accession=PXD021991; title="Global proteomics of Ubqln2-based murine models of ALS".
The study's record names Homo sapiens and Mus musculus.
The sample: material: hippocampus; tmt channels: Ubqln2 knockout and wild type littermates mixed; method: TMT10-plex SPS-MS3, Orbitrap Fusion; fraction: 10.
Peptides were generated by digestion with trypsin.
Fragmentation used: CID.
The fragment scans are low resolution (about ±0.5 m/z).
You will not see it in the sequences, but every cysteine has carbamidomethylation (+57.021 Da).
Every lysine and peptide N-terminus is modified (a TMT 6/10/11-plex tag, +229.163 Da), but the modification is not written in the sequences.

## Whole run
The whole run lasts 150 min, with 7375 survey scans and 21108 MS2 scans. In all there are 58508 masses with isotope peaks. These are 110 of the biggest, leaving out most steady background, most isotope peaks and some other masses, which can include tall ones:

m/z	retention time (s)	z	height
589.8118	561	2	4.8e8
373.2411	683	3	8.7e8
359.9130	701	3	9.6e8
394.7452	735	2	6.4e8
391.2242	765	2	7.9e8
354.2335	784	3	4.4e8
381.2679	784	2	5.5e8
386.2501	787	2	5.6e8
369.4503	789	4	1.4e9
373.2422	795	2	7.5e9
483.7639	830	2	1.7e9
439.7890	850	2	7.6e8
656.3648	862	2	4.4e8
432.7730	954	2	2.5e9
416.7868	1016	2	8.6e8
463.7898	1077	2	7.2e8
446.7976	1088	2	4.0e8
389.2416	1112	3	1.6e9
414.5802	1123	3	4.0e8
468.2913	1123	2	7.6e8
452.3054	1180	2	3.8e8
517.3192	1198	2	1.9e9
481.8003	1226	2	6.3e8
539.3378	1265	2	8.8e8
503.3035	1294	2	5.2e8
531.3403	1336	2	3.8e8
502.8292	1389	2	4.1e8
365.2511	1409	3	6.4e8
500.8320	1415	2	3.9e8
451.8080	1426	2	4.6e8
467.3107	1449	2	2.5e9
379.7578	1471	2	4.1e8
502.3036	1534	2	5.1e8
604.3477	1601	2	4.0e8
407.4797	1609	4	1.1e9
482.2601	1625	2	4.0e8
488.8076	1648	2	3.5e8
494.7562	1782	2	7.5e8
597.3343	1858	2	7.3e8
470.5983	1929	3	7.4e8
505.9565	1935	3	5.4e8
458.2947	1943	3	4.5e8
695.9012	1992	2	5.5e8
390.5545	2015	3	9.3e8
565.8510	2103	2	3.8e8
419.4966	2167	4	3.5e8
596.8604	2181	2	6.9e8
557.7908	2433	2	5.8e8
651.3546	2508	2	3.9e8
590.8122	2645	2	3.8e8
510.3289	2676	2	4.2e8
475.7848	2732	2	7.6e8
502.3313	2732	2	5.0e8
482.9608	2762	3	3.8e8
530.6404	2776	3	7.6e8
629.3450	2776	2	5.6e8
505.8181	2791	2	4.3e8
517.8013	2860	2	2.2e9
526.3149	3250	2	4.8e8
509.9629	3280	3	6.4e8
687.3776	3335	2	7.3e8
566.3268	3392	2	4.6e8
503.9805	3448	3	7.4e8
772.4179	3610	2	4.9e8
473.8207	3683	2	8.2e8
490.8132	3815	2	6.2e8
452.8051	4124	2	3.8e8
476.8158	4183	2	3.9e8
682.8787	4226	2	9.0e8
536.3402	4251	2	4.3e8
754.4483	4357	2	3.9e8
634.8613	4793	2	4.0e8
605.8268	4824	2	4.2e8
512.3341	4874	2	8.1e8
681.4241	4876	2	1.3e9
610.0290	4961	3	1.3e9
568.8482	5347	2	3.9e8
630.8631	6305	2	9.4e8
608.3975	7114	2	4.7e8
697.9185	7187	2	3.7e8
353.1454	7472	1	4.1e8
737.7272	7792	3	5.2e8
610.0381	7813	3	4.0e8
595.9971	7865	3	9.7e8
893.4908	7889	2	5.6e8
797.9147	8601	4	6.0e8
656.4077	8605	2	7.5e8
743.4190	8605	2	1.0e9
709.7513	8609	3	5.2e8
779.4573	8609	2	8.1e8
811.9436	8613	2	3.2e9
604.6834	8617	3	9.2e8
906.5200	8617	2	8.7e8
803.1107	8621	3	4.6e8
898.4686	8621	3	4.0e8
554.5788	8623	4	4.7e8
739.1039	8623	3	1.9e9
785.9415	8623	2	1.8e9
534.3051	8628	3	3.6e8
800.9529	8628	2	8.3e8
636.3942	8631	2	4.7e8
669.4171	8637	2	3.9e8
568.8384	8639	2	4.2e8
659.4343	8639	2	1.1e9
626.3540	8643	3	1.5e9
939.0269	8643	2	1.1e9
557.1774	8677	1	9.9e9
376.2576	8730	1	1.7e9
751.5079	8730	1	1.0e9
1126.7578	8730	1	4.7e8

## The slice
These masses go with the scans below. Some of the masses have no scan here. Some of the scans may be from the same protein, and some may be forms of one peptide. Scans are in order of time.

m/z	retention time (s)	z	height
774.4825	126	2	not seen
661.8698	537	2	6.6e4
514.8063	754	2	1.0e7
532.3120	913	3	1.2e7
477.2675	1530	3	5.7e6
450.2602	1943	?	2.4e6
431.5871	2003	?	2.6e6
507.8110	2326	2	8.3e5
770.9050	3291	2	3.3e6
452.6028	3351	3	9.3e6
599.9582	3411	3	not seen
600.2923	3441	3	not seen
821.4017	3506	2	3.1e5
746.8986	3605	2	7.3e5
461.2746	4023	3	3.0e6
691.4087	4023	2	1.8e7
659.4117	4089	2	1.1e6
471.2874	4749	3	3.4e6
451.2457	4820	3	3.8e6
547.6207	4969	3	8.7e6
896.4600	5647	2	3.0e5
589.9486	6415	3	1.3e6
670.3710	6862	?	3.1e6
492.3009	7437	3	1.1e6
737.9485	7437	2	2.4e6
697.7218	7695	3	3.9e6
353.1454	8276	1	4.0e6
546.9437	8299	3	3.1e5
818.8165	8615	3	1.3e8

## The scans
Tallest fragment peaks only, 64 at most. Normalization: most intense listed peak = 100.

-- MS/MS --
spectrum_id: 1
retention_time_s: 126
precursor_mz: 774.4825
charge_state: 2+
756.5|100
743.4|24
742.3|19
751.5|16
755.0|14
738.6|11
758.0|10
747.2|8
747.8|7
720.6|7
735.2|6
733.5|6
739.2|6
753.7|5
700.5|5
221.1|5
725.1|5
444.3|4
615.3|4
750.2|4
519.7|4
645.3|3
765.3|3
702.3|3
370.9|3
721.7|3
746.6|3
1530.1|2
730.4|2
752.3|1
Best hit: unassigned

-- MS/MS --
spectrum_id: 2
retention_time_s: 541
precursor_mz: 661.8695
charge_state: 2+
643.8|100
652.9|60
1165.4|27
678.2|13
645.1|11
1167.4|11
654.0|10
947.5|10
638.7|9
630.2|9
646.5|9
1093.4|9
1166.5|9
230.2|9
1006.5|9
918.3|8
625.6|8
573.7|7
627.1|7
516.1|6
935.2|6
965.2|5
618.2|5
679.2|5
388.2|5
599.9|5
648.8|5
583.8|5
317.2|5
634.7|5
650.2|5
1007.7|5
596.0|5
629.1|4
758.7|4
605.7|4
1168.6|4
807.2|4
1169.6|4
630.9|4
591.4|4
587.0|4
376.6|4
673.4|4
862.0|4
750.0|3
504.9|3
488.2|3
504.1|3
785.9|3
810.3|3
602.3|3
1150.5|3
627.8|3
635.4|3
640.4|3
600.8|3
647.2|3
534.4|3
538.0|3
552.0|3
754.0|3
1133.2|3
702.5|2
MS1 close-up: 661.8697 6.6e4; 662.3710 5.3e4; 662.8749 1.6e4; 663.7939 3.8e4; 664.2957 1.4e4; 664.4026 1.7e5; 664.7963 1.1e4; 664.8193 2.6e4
Best hit: SAQESSQK
How sure: confident
Close rivals: -
Protein: Myomegalin (Pde4dip, Q80YT7)
Assignments: b1 317.2 | b2 388.2 | a3 488.2 | y2 504.1 | b3 516.1 | y3 591.4 | b4-18 627.1 | b4 645.1 | p-18^2 652.9 | y4 678.2 | y4 M+1 679.2 | y5 807.2 | y6-17 918.3 | b7 947.5 | y7 1006.5

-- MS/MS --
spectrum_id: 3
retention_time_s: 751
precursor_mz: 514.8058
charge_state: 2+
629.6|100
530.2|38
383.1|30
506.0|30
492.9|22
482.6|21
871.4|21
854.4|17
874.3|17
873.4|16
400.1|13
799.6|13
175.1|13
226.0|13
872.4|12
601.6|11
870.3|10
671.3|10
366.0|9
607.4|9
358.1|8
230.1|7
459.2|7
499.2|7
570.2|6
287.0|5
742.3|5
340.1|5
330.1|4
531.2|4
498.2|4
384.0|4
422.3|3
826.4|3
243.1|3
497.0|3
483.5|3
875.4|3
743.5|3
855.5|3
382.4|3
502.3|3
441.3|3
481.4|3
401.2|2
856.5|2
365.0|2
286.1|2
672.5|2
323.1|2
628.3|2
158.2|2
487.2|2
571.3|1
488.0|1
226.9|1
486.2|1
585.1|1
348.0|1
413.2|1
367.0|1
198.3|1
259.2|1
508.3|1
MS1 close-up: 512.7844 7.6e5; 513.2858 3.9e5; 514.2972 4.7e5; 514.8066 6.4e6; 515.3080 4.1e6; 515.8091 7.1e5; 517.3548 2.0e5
Best hit: GATAVPQR
How sure: confident
Close rivals: -
Protein: WW domain-binding protein 11 (Wbp11, Q923D5)
Assignments: y1 175.1 | b1 287.0 | a2 330.1 | b2-18 340.1 | b2 358.1 | y3-17 383.1 | y3-17 M+1 384.0 | y3 400.1 | y3 M+1 401.2 | b3-18 441.3 | b3 459.2 | y4 499.2 | a4 502.3 | p-18^2 506.0 | b4 530.2 | b4 M+1 531.2 | y5 570.2 | y5 M+1 571.3 | b5 629.6 | y6 671.3 | y7 742.3 | a7 826.4 | b7 854.4 | b7 M+1 855.5

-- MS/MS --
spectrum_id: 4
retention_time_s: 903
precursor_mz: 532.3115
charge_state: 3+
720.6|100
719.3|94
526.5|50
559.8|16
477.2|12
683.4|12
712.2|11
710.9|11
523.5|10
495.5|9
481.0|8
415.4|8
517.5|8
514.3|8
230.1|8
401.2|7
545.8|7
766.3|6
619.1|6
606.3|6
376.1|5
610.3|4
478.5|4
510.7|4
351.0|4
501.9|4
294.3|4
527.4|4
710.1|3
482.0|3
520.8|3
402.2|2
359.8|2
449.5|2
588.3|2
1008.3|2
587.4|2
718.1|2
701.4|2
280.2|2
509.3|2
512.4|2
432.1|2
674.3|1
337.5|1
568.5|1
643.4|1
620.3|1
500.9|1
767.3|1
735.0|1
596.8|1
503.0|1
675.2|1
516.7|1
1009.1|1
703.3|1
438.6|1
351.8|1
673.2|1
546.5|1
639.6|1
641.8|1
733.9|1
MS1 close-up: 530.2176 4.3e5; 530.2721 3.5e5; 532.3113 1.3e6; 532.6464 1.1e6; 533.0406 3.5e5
Best hit: KNQCETK
How sure: probable
Close rivals: -
Protein: Prostaglandin-H2 D-isomerase (Ptgds, O09114)
Assignments: b1^2 294.3 | y1 376.1 | b3^2 415.4 | y2 477.2 | b4^2 495.5 | p-18^3 526.5 | b5^2 559.8 | y3-18 588.3 | y3 606.3 | b6^2 610.3 | b2-18 683.4 | y4 766.3 | y4 M+1 767.3 | y6 1008.3 | y6 M+1 1009.1

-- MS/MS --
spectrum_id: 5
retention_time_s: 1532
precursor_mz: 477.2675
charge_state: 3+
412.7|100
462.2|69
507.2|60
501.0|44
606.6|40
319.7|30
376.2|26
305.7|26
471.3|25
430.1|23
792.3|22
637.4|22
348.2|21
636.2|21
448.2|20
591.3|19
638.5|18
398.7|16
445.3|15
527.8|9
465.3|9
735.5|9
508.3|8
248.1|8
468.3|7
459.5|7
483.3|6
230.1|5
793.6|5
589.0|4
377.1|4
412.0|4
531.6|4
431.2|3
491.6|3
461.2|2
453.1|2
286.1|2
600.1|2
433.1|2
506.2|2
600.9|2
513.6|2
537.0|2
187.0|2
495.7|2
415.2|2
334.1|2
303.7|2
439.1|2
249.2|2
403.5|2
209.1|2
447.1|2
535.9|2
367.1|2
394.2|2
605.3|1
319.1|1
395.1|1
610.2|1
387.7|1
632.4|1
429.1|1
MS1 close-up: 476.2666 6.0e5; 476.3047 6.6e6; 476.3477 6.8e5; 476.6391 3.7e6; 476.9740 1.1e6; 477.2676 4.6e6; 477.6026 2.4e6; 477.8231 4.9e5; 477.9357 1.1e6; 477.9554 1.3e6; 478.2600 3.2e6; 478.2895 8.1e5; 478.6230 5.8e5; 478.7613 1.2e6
Best hit: AEAHGEVMK
How sure: confident
Close rivals: -
Protein: Family with sequence similarity 98, member C (Fam98c, E9PYD1)
Assignments: b4^2 319.7 | b5^2 348.2 | y1 376.2 | y1 M+1 377.1 | b6^2 412.7 | b2 430.1 | b2 M+1 431.2 | b7^2 462.2 | y6^2 465.3 | p-18^3 471.3 | y7^2 or b3 501.0 | y2 507.2 | y2 M+1 508.3 | b8^2 527.8 | y3 606.6 | y4 735.5 | y5 792.3

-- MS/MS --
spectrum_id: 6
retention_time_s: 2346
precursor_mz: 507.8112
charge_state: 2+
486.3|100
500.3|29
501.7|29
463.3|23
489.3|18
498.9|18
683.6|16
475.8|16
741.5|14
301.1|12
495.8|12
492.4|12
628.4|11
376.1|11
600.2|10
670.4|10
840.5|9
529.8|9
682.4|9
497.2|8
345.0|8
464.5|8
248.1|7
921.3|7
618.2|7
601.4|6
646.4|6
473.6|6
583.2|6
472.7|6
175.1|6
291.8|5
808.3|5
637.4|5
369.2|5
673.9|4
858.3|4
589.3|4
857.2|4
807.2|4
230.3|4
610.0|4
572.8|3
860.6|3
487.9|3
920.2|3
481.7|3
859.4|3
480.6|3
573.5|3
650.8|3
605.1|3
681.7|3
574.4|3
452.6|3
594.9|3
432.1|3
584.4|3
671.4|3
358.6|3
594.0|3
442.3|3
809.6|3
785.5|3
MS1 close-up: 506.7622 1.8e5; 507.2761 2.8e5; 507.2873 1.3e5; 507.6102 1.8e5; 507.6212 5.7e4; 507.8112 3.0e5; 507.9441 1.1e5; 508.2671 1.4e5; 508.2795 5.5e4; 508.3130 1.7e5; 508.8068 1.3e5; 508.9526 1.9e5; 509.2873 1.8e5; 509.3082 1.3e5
Best hit: DSPVIVR
How sure: probable
Close rivals: -
Protein: Protein capicua homolog (Cic, Q924A2)
Assignments: y1 175.1 | y4 486.3 | p-18^2 498.9 | b4 628.4 | y6 670.4 | y6 M+1 671.4 | b5 741.5 | b6 840.5

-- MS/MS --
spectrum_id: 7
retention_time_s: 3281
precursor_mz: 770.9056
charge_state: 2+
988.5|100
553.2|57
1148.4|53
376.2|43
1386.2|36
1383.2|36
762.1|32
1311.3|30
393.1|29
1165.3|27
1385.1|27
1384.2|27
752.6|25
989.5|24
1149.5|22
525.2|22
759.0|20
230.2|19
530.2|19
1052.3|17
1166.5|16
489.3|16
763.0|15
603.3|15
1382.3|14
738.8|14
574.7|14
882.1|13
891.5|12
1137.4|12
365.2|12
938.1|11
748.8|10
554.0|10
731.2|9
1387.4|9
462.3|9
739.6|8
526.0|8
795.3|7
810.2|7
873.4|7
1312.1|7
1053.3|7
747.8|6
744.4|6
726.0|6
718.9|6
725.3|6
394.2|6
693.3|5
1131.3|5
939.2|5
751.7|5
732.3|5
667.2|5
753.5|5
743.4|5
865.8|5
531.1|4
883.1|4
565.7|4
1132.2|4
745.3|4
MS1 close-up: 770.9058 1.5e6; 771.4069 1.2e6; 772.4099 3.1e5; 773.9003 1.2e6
Best hit: YCPCQNIK
How sure: confident
Close rivals: -
Protein: Prolyl endopeptidase-like (Prepl, Q8C167)
Assignments: a1 365.2 | y1 376.2 | b1 393.1 | b1 M+1 394.2 | y2 489.3 | a2 525.2 | b2 553.2 | b2 M+1 554.0 | y7^2 574.7 | y3 603.3 | y4 731.2 | y4 M+1 732.3 | p-18^2 762.1 | b4 810.2 | y5-18 873.4 | y5 891.5 | y6 988.5 | y6 M+1 989.5 | b6 1052.3 | b6 M+1 1053.3 | a7 1137.4 | y7 1148.4 | y7 M+1 1149.5 | b7 1165.3 | b7 M+1 1166.5

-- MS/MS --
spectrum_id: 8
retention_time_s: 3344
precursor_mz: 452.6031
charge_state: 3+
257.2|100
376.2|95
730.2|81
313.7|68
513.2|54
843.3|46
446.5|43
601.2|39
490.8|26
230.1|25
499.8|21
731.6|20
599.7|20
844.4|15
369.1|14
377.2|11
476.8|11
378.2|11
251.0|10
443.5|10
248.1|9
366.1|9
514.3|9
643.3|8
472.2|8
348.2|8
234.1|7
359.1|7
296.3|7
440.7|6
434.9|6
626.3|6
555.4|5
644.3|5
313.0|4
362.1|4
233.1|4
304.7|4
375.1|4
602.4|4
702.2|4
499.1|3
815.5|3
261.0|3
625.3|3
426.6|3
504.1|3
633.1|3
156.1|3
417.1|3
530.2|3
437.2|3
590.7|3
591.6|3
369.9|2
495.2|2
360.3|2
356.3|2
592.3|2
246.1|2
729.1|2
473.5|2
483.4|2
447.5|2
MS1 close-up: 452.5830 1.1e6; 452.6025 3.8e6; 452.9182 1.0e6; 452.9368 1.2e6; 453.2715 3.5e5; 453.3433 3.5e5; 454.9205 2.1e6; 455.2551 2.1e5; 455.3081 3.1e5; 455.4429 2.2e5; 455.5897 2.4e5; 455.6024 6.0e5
Best hit: EIEELHK
How sure: probable
Close rivals: LEEELHK, unlikely
The fragments do not clearly separate these candidates.
Protein: Protein orai-2 (Orai2, Q8BH10)
Assignments (top candidate): y2^2 257.2 | y3^2 313.7 | b1 359.1 | b1 M+1 360.3 | b4^2 366.1 | y4-18^2 369.1 | y1 376.2 | y1 M+1 377.2 | p-18^3 446.5 | b2 472.2 | b6^2 490.8 | y2-18 495.2 | y2 513.2 | y2 M+1 514.3 | b3 601.2 | b3 M+1 602.4 | y3 626.3 | b4 730.2 | b5 843.3 | b5 M+1 844.4

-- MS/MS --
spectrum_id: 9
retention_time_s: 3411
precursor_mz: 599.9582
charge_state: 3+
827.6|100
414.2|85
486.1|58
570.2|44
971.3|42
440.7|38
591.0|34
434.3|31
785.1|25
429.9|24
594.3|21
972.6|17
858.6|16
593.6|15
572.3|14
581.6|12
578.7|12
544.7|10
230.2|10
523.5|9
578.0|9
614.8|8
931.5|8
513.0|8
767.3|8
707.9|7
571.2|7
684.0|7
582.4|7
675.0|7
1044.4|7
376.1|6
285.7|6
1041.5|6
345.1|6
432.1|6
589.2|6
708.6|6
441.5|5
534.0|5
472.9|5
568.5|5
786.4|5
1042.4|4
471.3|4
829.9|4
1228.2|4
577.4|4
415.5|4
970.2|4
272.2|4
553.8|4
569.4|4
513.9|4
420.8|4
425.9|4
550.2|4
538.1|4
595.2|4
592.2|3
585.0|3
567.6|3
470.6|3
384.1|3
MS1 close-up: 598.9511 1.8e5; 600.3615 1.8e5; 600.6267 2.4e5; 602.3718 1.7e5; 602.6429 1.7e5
Best hit: QGEGPCLPCPPNSR
How sure: confident
Close rivals: -
Protein: Ephrin type-B receptor 3 (Ephb3, P54754)
Assignments: y7^2 414.2 | b2 415.5 | b6^2 429.9 | b7^2 486.1 | y5 570.2 | y5 M+1 571.2 | p-18^3 594.3 | b9^2 614.8 | y7 827.6 | b6 858.6

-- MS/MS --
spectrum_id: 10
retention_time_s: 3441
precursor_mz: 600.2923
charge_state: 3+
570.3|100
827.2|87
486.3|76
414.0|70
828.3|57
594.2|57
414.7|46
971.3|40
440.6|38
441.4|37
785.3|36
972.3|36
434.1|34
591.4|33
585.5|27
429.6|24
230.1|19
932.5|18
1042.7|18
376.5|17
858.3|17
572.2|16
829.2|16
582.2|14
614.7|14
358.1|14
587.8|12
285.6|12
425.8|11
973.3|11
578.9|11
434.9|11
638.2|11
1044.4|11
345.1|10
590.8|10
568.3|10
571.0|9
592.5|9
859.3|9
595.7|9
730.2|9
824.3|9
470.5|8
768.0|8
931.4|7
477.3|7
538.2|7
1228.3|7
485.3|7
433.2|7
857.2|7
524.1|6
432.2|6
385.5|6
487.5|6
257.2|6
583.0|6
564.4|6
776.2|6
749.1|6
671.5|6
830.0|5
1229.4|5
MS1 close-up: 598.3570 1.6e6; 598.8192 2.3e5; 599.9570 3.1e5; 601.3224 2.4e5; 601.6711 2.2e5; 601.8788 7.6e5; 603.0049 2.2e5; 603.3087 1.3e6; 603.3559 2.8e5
Best hit: QGEGPCLPCPPNSR at M+1
How sure: likely
Close rivals: -
Protein: Ephrin type-B receptor 3 (Ephb3, P54754), if the peptide is right
Assignments: y5^2 285.6 | b1 358.1 | y7^2 414.0 | b6^2 429.6 | y8^2 470.5 | b7-18^2 477.3 | b7^2 486.3 | y5 570.3 | p-18^3 594.2 | b9^2 614.7 | y6 730.2 | y7 827.2 | y7 M+1 828.3 | b6 858.3 | b6 M+1 859.3 | b7 971.3 | b9 1228.3 | b9 M+1 1229.4

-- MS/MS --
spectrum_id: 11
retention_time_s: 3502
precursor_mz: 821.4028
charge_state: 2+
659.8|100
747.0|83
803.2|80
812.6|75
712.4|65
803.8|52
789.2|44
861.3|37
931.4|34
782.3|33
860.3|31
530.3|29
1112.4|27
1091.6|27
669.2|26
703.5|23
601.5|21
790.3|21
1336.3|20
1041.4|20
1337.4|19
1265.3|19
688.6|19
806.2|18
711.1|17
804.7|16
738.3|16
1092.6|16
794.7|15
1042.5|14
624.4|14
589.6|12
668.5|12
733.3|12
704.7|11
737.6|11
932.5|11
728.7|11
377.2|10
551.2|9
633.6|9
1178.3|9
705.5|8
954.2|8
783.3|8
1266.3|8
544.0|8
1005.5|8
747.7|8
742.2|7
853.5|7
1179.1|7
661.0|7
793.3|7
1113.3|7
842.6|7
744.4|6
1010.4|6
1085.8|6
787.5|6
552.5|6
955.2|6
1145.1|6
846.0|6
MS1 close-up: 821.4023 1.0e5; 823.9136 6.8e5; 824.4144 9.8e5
Best hit: SNVASTAACSSASSL
How sure: confident
Close rivals: -
Protein: Alpha-internexin (Ina, P46660)
Assignments: y4 377.2 | b3 530.3 | y6 551.2 | b4 601.5 | b5 688.6 | y7 711.1 | y8 782.3 | y8 M+1 783.3 | b6 789.2 | b6 M+1 790.3 | p-18^2 812.6 | b7-18 842.6 | y9 853.5 | b7 860.3 | b8 931.4 | b8 M+1 932.5 | y10 954.2 | y10 M+1 955.2 | y11 1041.4 | y11 M+1 1042.5 | b9 1091.6 | b9 M+1 1092.6 | y12 1112.4 | y12 M+1 1113.3 | b10 1178.3 | b11 1265.3 | b11 M+1 1266.3

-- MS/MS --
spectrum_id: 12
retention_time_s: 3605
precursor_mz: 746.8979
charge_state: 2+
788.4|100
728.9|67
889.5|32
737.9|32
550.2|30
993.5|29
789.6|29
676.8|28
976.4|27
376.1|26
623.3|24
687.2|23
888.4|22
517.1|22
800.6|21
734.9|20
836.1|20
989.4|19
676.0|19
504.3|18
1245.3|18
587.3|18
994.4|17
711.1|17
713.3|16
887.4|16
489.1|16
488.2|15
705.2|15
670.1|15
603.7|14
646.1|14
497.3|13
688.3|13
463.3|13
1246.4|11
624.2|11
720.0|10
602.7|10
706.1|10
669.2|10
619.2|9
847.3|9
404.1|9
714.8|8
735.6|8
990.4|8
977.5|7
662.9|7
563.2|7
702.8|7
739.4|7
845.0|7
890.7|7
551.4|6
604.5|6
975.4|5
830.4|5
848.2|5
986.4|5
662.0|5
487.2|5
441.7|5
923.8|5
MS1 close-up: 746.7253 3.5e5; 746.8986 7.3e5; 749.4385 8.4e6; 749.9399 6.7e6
Best hit: EEDNADTLK
How sure: probable
Close rivals: -
Protein: Protein prune homolog 2 (Prune2, Q52KR3)
Assignments: y1 376.1 | b2 488.2 | y2 489.1 | y4 705.2 | p-18^2 737.9 | b5 788.4 | b5 M+1 789.6 | b7-18 986.4

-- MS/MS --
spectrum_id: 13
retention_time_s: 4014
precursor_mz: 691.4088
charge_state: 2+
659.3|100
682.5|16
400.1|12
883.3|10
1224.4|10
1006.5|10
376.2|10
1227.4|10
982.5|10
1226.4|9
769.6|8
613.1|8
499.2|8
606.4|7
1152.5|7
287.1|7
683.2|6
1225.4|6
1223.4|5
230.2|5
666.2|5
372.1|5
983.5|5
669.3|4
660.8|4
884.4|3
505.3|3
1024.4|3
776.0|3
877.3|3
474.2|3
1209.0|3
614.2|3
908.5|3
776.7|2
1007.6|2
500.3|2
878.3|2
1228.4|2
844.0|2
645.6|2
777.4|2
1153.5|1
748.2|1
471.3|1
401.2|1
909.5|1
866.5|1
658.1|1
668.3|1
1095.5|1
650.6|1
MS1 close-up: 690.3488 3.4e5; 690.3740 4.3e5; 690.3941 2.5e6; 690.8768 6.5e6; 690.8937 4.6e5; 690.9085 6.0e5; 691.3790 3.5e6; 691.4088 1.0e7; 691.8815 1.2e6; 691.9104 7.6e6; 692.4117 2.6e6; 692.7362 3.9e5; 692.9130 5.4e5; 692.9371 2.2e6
Best hit: GIVNYTEK
How sure: confident
Close rivals: -
Protein: Prolyl endopeptidase-like (Prepl, Q8C167)
Assignments: b1 287.1 | a2 372.1 | y1 376.2 | b2 400.1 | b2 M+1 401.2 | a3 471.3 | b3 499.2 | b3 M+1 500.3 | y2 505.3 | y3 606.4 | b4 613.1 | b4 M+1 614.2 | p-18^2 682.5 | y4 769.6 | b6 877.3 | b6 M+1 878.3 | y5 883.3 | y5 M+1 884.4 | y6 982.5 | y6 M+1 983.5 | b7 1006.5 | b7 M+1 1007.6

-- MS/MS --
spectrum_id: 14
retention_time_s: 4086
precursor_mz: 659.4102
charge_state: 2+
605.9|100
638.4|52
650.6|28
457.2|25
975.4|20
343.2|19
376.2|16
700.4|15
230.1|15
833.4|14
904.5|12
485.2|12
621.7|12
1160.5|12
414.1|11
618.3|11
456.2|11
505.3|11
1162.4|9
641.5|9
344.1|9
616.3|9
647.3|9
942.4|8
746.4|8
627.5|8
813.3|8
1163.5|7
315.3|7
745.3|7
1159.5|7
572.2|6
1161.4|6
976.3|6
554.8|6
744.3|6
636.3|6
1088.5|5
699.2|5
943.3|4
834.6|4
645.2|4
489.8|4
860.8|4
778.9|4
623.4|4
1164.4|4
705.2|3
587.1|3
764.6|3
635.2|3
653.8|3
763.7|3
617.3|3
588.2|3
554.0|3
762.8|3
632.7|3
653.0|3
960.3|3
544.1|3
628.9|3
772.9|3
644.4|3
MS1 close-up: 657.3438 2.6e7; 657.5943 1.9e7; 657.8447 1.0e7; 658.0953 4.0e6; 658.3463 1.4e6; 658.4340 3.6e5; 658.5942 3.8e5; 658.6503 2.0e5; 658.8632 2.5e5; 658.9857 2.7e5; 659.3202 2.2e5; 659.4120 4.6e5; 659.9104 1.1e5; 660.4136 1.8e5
Best hit: LAASQIEK
How sure: confident
Close rivals: -
Protein: Transcription factor SOX-5 (Sox5, P35710) (or a close relative)
Assignments: b1 343.2 | y1 376.2 | b2 414.1 | a3 457.2 | b3 485.2 | y2 505.3 | b4 572.2 | y3 618.3 | p-18^2 650.6 | b5 700.4 | y4 746.4 | b6 813.3 | y5 833.4 | y6 904.5 | b7 942.4 | b7 M+1 943.3 | y7 975.4 | y7 M+1 976.3

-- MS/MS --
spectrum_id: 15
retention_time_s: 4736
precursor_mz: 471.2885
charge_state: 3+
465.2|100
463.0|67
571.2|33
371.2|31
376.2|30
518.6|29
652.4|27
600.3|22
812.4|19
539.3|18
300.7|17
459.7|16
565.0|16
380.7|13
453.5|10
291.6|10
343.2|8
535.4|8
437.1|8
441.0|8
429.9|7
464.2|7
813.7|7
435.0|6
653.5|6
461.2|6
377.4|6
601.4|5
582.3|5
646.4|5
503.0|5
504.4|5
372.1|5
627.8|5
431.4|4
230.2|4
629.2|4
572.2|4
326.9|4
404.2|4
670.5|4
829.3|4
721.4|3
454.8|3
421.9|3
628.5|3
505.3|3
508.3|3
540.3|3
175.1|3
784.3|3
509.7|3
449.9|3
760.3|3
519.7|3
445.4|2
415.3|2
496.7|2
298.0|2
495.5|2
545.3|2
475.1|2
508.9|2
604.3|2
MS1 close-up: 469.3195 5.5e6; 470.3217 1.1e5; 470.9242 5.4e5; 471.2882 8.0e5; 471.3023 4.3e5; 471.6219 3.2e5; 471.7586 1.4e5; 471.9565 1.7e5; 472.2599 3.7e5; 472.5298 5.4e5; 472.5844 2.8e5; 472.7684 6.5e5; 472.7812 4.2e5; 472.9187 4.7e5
Best hit: LPVLCHSK
How sure: confident
Close rivals: -
Protein: Neuronal tyrosine-phosphorylated phosphoinositide-3-kinase adapter 1 (Nyap1, Q6PFX7)
Assignments: y3^2 300.7 | b1 343.2 | y1 376.2 | y1 M+1 377.4 | y4^2 380.7 | y5^2 437.1 | p-18^3 465.2 | b6^2 475.1 | b7^2 518.6 | y7^2 535.4 | b3 539.3 | b3 M+1 540.3 | y3-18 582.3 | y3 600.3 | y3 M+1 601.4 | b4 652.4 | b4 M+1 653.5 | y4 760.3 | b5 812.4

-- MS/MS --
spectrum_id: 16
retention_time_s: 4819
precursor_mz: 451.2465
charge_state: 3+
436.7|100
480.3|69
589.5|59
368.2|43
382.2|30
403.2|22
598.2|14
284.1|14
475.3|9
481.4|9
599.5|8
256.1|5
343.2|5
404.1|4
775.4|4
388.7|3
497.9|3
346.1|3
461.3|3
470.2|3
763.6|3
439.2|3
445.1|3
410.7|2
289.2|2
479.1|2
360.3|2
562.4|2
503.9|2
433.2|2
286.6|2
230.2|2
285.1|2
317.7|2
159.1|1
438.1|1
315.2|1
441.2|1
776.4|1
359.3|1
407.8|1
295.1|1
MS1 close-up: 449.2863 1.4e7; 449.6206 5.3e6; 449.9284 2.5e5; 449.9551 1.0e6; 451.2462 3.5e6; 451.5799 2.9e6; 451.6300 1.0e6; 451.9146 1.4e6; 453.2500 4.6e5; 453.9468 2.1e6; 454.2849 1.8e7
Best hit: LHPWWGGGGR
How sure: confident
Close rivals: -
Protein: Glutaminase kidney isoform, mitochondrial (Gls, D3Z7P3)
Assignments: b1 343.2 | y4 346.1 | b4^2 382.2 | y7^2 388.7 | y5 403.2 | y5 M+1 404.1 | y8^2 436.7 | b5^2 475.3 | b2 480.3 | b2 M+1 481.4 | b9^2 589.5 | b4 763.6 | y7 775.4 | y7 M+1 776.4

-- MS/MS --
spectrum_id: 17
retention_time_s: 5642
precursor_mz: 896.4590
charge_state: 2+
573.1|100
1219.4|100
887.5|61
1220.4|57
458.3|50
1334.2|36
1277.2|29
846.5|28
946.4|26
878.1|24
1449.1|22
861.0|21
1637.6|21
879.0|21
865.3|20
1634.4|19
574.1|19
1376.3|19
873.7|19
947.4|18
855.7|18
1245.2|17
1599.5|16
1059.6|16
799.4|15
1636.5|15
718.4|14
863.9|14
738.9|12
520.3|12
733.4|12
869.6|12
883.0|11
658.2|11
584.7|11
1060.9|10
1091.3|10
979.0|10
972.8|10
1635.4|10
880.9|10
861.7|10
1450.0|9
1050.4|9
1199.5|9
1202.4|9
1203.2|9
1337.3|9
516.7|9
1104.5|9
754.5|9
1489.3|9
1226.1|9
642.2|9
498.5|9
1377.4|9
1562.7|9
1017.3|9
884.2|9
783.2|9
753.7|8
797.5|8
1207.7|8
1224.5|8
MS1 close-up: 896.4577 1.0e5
Best hit: LDDCLGGTSEVIQR
How sure: confident
Close rivals: -
Protein: Paired amphipathic helix protein Sin3b (Sin3b, Q62141)
Assignments: b2 458.3 | b3 573.1 | b3 M+1 574.1 | b4 733.4 | p-18^2 887.5 | y9 946.4 | y9 M+1 947.4 | y10 1059.6 | y11 1219.4 | y11 M+1 1220.4 | y12 1334.2 | b11 1376.3 | b11 M+1 1377.4 | b13-18 1599.5

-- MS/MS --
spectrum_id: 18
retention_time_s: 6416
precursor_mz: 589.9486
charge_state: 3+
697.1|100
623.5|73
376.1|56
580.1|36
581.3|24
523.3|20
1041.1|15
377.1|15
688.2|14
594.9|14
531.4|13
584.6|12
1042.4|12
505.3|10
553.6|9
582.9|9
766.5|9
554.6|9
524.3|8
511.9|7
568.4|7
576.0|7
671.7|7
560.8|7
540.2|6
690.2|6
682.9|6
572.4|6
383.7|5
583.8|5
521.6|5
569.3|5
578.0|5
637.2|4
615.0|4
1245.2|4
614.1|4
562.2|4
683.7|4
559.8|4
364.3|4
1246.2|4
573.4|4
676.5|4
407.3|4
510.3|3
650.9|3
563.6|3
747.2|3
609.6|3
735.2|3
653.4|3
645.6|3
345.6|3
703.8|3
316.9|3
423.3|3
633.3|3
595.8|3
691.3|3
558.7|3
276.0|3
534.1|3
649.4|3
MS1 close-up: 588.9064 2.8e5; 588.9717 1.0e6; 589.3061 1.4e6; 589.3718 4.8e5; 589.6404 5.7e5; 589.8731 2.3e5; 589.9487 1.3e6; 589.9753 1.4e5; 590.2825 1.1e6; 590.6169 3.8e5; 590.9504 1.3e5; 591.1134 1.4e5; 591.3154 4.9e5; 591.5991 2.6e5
Best hit: EDYECDFGFK
How sure: confident
Close rivals: -
Protein: Sortilin-related receptor (Sorl1, O88307)
Assignments: y1 376.1 | y1 M+1 377.1 | y2-18 505.3 | y2 523.3 | y2 M+1 524.3 | y3-18 562.2 | y3 580.1 | b7^2 594.9 | b8^2 623.5 | b3 637.2 | b9-18^2 or b9-17^2 688.2 | b9^2 697.1 | b6 1041.1 | b8 1245.2 | b8 M+1 1246.2

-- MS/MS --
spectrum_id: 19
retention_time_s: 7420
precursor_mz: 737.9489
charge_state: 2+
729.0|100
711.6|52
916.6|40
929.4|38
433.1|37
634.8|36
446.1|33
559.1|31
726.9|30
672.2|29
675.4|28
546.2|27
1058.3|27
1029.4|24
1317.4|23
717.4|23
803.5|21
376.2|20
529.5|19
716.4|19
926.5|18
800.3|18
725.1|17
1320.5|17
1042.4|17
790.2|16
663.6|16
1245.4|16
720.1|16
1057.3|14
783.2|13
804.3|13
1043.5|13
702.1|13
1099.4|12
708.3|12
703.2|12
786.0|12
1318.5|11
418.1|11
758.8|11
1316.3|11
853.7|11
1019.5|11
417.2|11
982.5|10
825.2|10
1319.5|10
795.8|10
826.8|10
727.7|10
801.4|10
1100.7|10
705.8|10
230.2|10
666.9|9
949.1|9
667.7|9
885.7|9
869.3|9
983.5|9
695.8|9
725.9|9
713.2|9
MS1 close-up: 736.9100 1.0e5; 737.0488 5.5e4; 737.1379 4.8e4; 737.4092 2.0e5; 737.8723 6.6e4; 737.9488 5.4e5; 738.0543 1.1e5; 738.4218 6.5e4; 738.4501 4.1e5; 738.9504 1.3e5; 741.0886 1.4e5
Best hit: SEILQELGK
How sure: confident
Close rivals: -
Protein: Glutaminase kidney isoform, mitochondrial (Gls, D3Z7P3)
Assignments: y1 376.2 | a2 418.1 | y2 433.1 | b2 446.1 | y3 546.2 | b3 559.1 | b4 672.2 | y4 675.4 | p-18^2 729.0 | b5 800.3 | b5 M+1 801.4 | y6 916.6 | b6 929.4 | y7 1029.4 | b7 1042.4 | b7 M+1 1043.5 | b8 1099.4

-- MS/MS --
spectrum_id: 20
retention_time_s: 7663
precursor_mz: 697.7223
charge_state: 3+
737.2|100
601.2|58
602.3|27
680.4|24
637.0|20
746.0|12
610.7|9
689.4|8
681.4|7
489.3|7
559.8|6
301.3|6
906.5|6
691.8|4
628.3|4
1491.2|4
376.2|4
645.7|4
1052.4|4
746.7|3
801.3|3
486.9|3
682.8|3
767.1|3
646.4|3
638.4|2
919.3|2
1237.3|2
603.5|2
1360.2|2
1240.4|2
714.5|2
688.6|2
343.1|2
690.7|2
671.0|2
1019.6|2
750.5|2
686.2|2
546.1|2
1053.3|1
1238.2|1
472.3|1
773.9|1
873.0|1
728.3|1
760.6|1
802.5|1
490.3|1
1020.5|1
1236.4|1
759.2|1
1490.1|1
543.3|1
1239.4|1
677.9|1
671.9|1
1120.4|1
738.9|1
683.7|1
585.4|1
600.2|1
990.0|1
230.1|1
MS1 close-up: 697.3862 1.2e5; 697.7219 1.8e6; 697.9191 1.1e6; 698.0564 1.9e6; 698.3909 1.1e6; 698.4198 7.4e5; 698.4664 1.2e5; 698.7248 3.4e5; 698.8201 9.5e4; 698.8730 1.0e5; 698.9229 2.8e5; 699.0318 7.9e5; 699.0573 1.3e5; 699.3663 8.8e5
Best hit: QSDPFTNVTASLPQK
How sure: confident
Close rivals: -
Protein: Rab11 family-interacting protein 2 (Rab11fip2, G3XA57)
Assignments: y3^2 301.3 | y1 376.2 | b8^2 559.8 | y3 601.2 | y3 M+1 602.3 | b9^2 610.7 | b10-18^2 637.0 | b10^2 645.7 | b11-18^2 680.4 | b11^2 689.4 | p-18^3 691.8 | b12-18^2 737.2 | b12^2 746.0 | y5 801.3 | y5 M+1 802.5

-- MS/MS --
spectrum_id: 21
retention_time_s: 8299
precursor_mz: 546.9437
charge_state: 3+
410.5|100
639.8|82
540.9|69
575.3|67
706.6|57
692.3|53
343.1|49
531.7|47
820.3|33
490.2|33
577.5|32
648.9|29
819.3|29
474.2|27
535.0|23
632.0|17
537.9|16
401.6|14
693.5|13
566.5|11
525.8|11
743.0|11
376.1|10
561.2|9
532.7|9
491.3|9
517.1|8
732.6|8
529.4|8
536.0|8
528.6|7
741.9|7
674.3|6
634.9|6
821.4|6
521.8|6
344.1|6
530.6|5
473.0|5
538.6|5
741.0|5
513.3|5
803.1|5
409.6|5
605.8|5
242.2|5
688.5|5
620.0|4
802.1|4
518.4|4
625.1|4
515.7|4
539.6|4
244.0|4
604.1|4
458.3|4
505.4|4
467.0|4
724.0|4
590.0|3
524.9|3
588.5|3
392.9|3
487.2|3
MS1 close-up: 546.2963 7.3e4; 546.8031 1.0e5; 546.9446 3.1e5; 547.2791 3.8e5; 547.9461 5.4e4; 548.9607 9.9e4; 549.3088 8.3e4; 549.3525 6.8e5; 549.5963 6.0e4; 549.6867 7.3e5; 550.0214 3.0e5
Best hit: MVDMLQDSFPAR
How sure: confident
Close rivals: -
Protein: Retinaldehyde-binding protein 1 (Rlbp1, Q9Z275)
Assignments: y3 343.1 | y7^2 410.5 | b6^2 474.2 | y4 490.2 | y4 M+1 491.3 | b7^2 531.7 | p-18^3 540.9 | b8-18^2 566.5 | b3 or b8^2 575.3 | y5 577.5 | y11^2 639.8 | b9^2 648.9 | y6 692.3 | b5 819.3 | y7 820.3 | y7 M+1 821.4

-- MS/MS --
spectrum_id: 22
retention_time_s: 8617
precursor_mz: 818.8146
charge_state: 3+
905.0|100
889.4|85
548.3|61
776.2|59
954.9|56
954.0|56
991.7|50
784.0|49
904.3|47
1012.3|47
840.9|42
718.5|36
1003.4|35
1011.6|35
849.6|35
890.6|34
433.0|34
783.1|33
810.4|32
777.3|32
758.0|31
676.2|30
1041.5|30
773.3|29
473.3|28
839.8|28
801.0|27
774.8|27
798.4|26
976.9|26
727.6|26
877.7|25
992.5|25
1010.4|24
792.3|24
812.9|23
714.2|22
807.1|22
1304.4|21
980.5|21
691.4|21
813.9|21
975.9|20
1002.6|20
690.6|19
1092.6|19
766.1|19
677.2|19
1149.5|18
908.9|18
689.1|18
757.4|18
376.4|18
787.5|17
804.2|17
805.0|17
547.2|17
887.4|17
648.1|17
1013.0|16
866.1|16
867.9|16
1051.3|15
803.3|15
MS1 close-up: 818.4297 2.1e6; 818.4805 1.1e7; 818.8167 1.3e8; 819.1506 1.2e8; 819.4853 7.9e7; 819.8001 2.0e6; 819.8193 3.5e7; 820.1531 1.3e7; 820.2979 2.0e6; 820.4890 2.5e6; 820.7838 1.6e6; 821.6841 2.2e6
Best hit: no peptide assigned

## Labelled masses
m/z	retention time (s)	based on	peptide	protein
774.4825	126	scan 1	not assigned	-
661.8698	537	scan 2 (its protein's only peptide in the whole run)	SAQESSQK	Pde4dip (rests on one peptide)
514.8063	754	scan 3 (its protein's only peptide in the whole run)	GATAVPQR	Wbp11 (rests on one peptide)
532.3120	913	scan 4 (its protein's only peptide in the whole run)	KNQCETK	Ptgds (rests on one peptide)
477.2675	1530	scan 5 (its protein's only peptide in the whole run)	AEAHGEVMK	Fam98c (rests on one peptide)
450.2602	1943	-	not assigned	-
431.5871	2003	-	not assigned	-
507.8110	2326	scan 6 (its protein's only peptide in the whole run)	DSPVIVR	Cic (rests on one peptide)
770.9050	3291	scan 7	YCPCQNIK	Prepl
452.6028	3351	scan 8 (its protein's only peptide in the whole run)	EIEELHK	Orai2 (rests on one peptide)
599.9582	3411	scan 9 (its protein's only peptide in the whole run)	QGEGPCLPCPPNSR	Ephb3 (rests on one peptide)
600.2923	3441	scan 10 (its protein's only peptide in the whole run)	QGEGPCLPCPPNSR at M+1 (uncertain)	Ephb3, if the peptide is right (rests on one peptide)
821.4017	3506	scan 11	SNVASTAACSSASSL	Ina
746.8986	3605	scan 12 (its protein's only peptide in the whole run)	EEDNADTLK	Prune2 (rests on one peptide)
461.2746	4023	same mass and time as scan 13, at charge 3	GIVNYTEK	Prepl
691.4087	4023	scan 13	GIVNYTEK	Prepl
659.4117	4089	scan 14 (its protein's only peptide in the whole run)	LAASQIEK	Sox5 (or a close relative) (rests on one peptide)
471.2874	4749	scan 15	LPVLCHSK	Nyap1
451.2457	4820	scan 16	LHPWWGGGGR	Gls
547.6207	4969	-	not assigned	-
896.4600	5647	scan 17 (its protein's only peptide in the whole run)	LDDCLGGTSEVIQR	Sin3b (rests on one peptide)
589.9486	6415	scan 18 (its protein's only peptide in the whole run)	EDYECDFGFK	Sorl1 (rests on one peptide)
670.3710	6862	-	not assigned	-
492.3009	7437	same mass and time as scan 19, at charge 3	SEILQELGK	Gls
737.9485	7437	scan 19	SEILQELGK	Gls
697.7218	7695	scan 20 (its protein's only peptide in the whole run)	QSDPFTNVTASLPQK	Rab11fip2 (rests on one peptide)
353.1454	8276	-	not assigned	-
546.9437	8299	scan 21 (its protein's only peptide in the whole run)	MVDMLQDSFPAR	Rlbp1 (rests on one peptide)
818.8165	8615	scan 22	not assigned	-

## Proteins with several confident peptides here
- Scans 7 and 13: 2 peptides of Prolyl endopeptidase-like (Prepl, Q8C167). These scans cover residues 621-628 and 650-657 of its 725 residues.
- Scans 16 and 19: 2 peptides of Glutaminase kidney isoform, mitochondrial (Gls, D3Z7P3). These scans cover residues 54-63 and 77-85 of its 674 residues.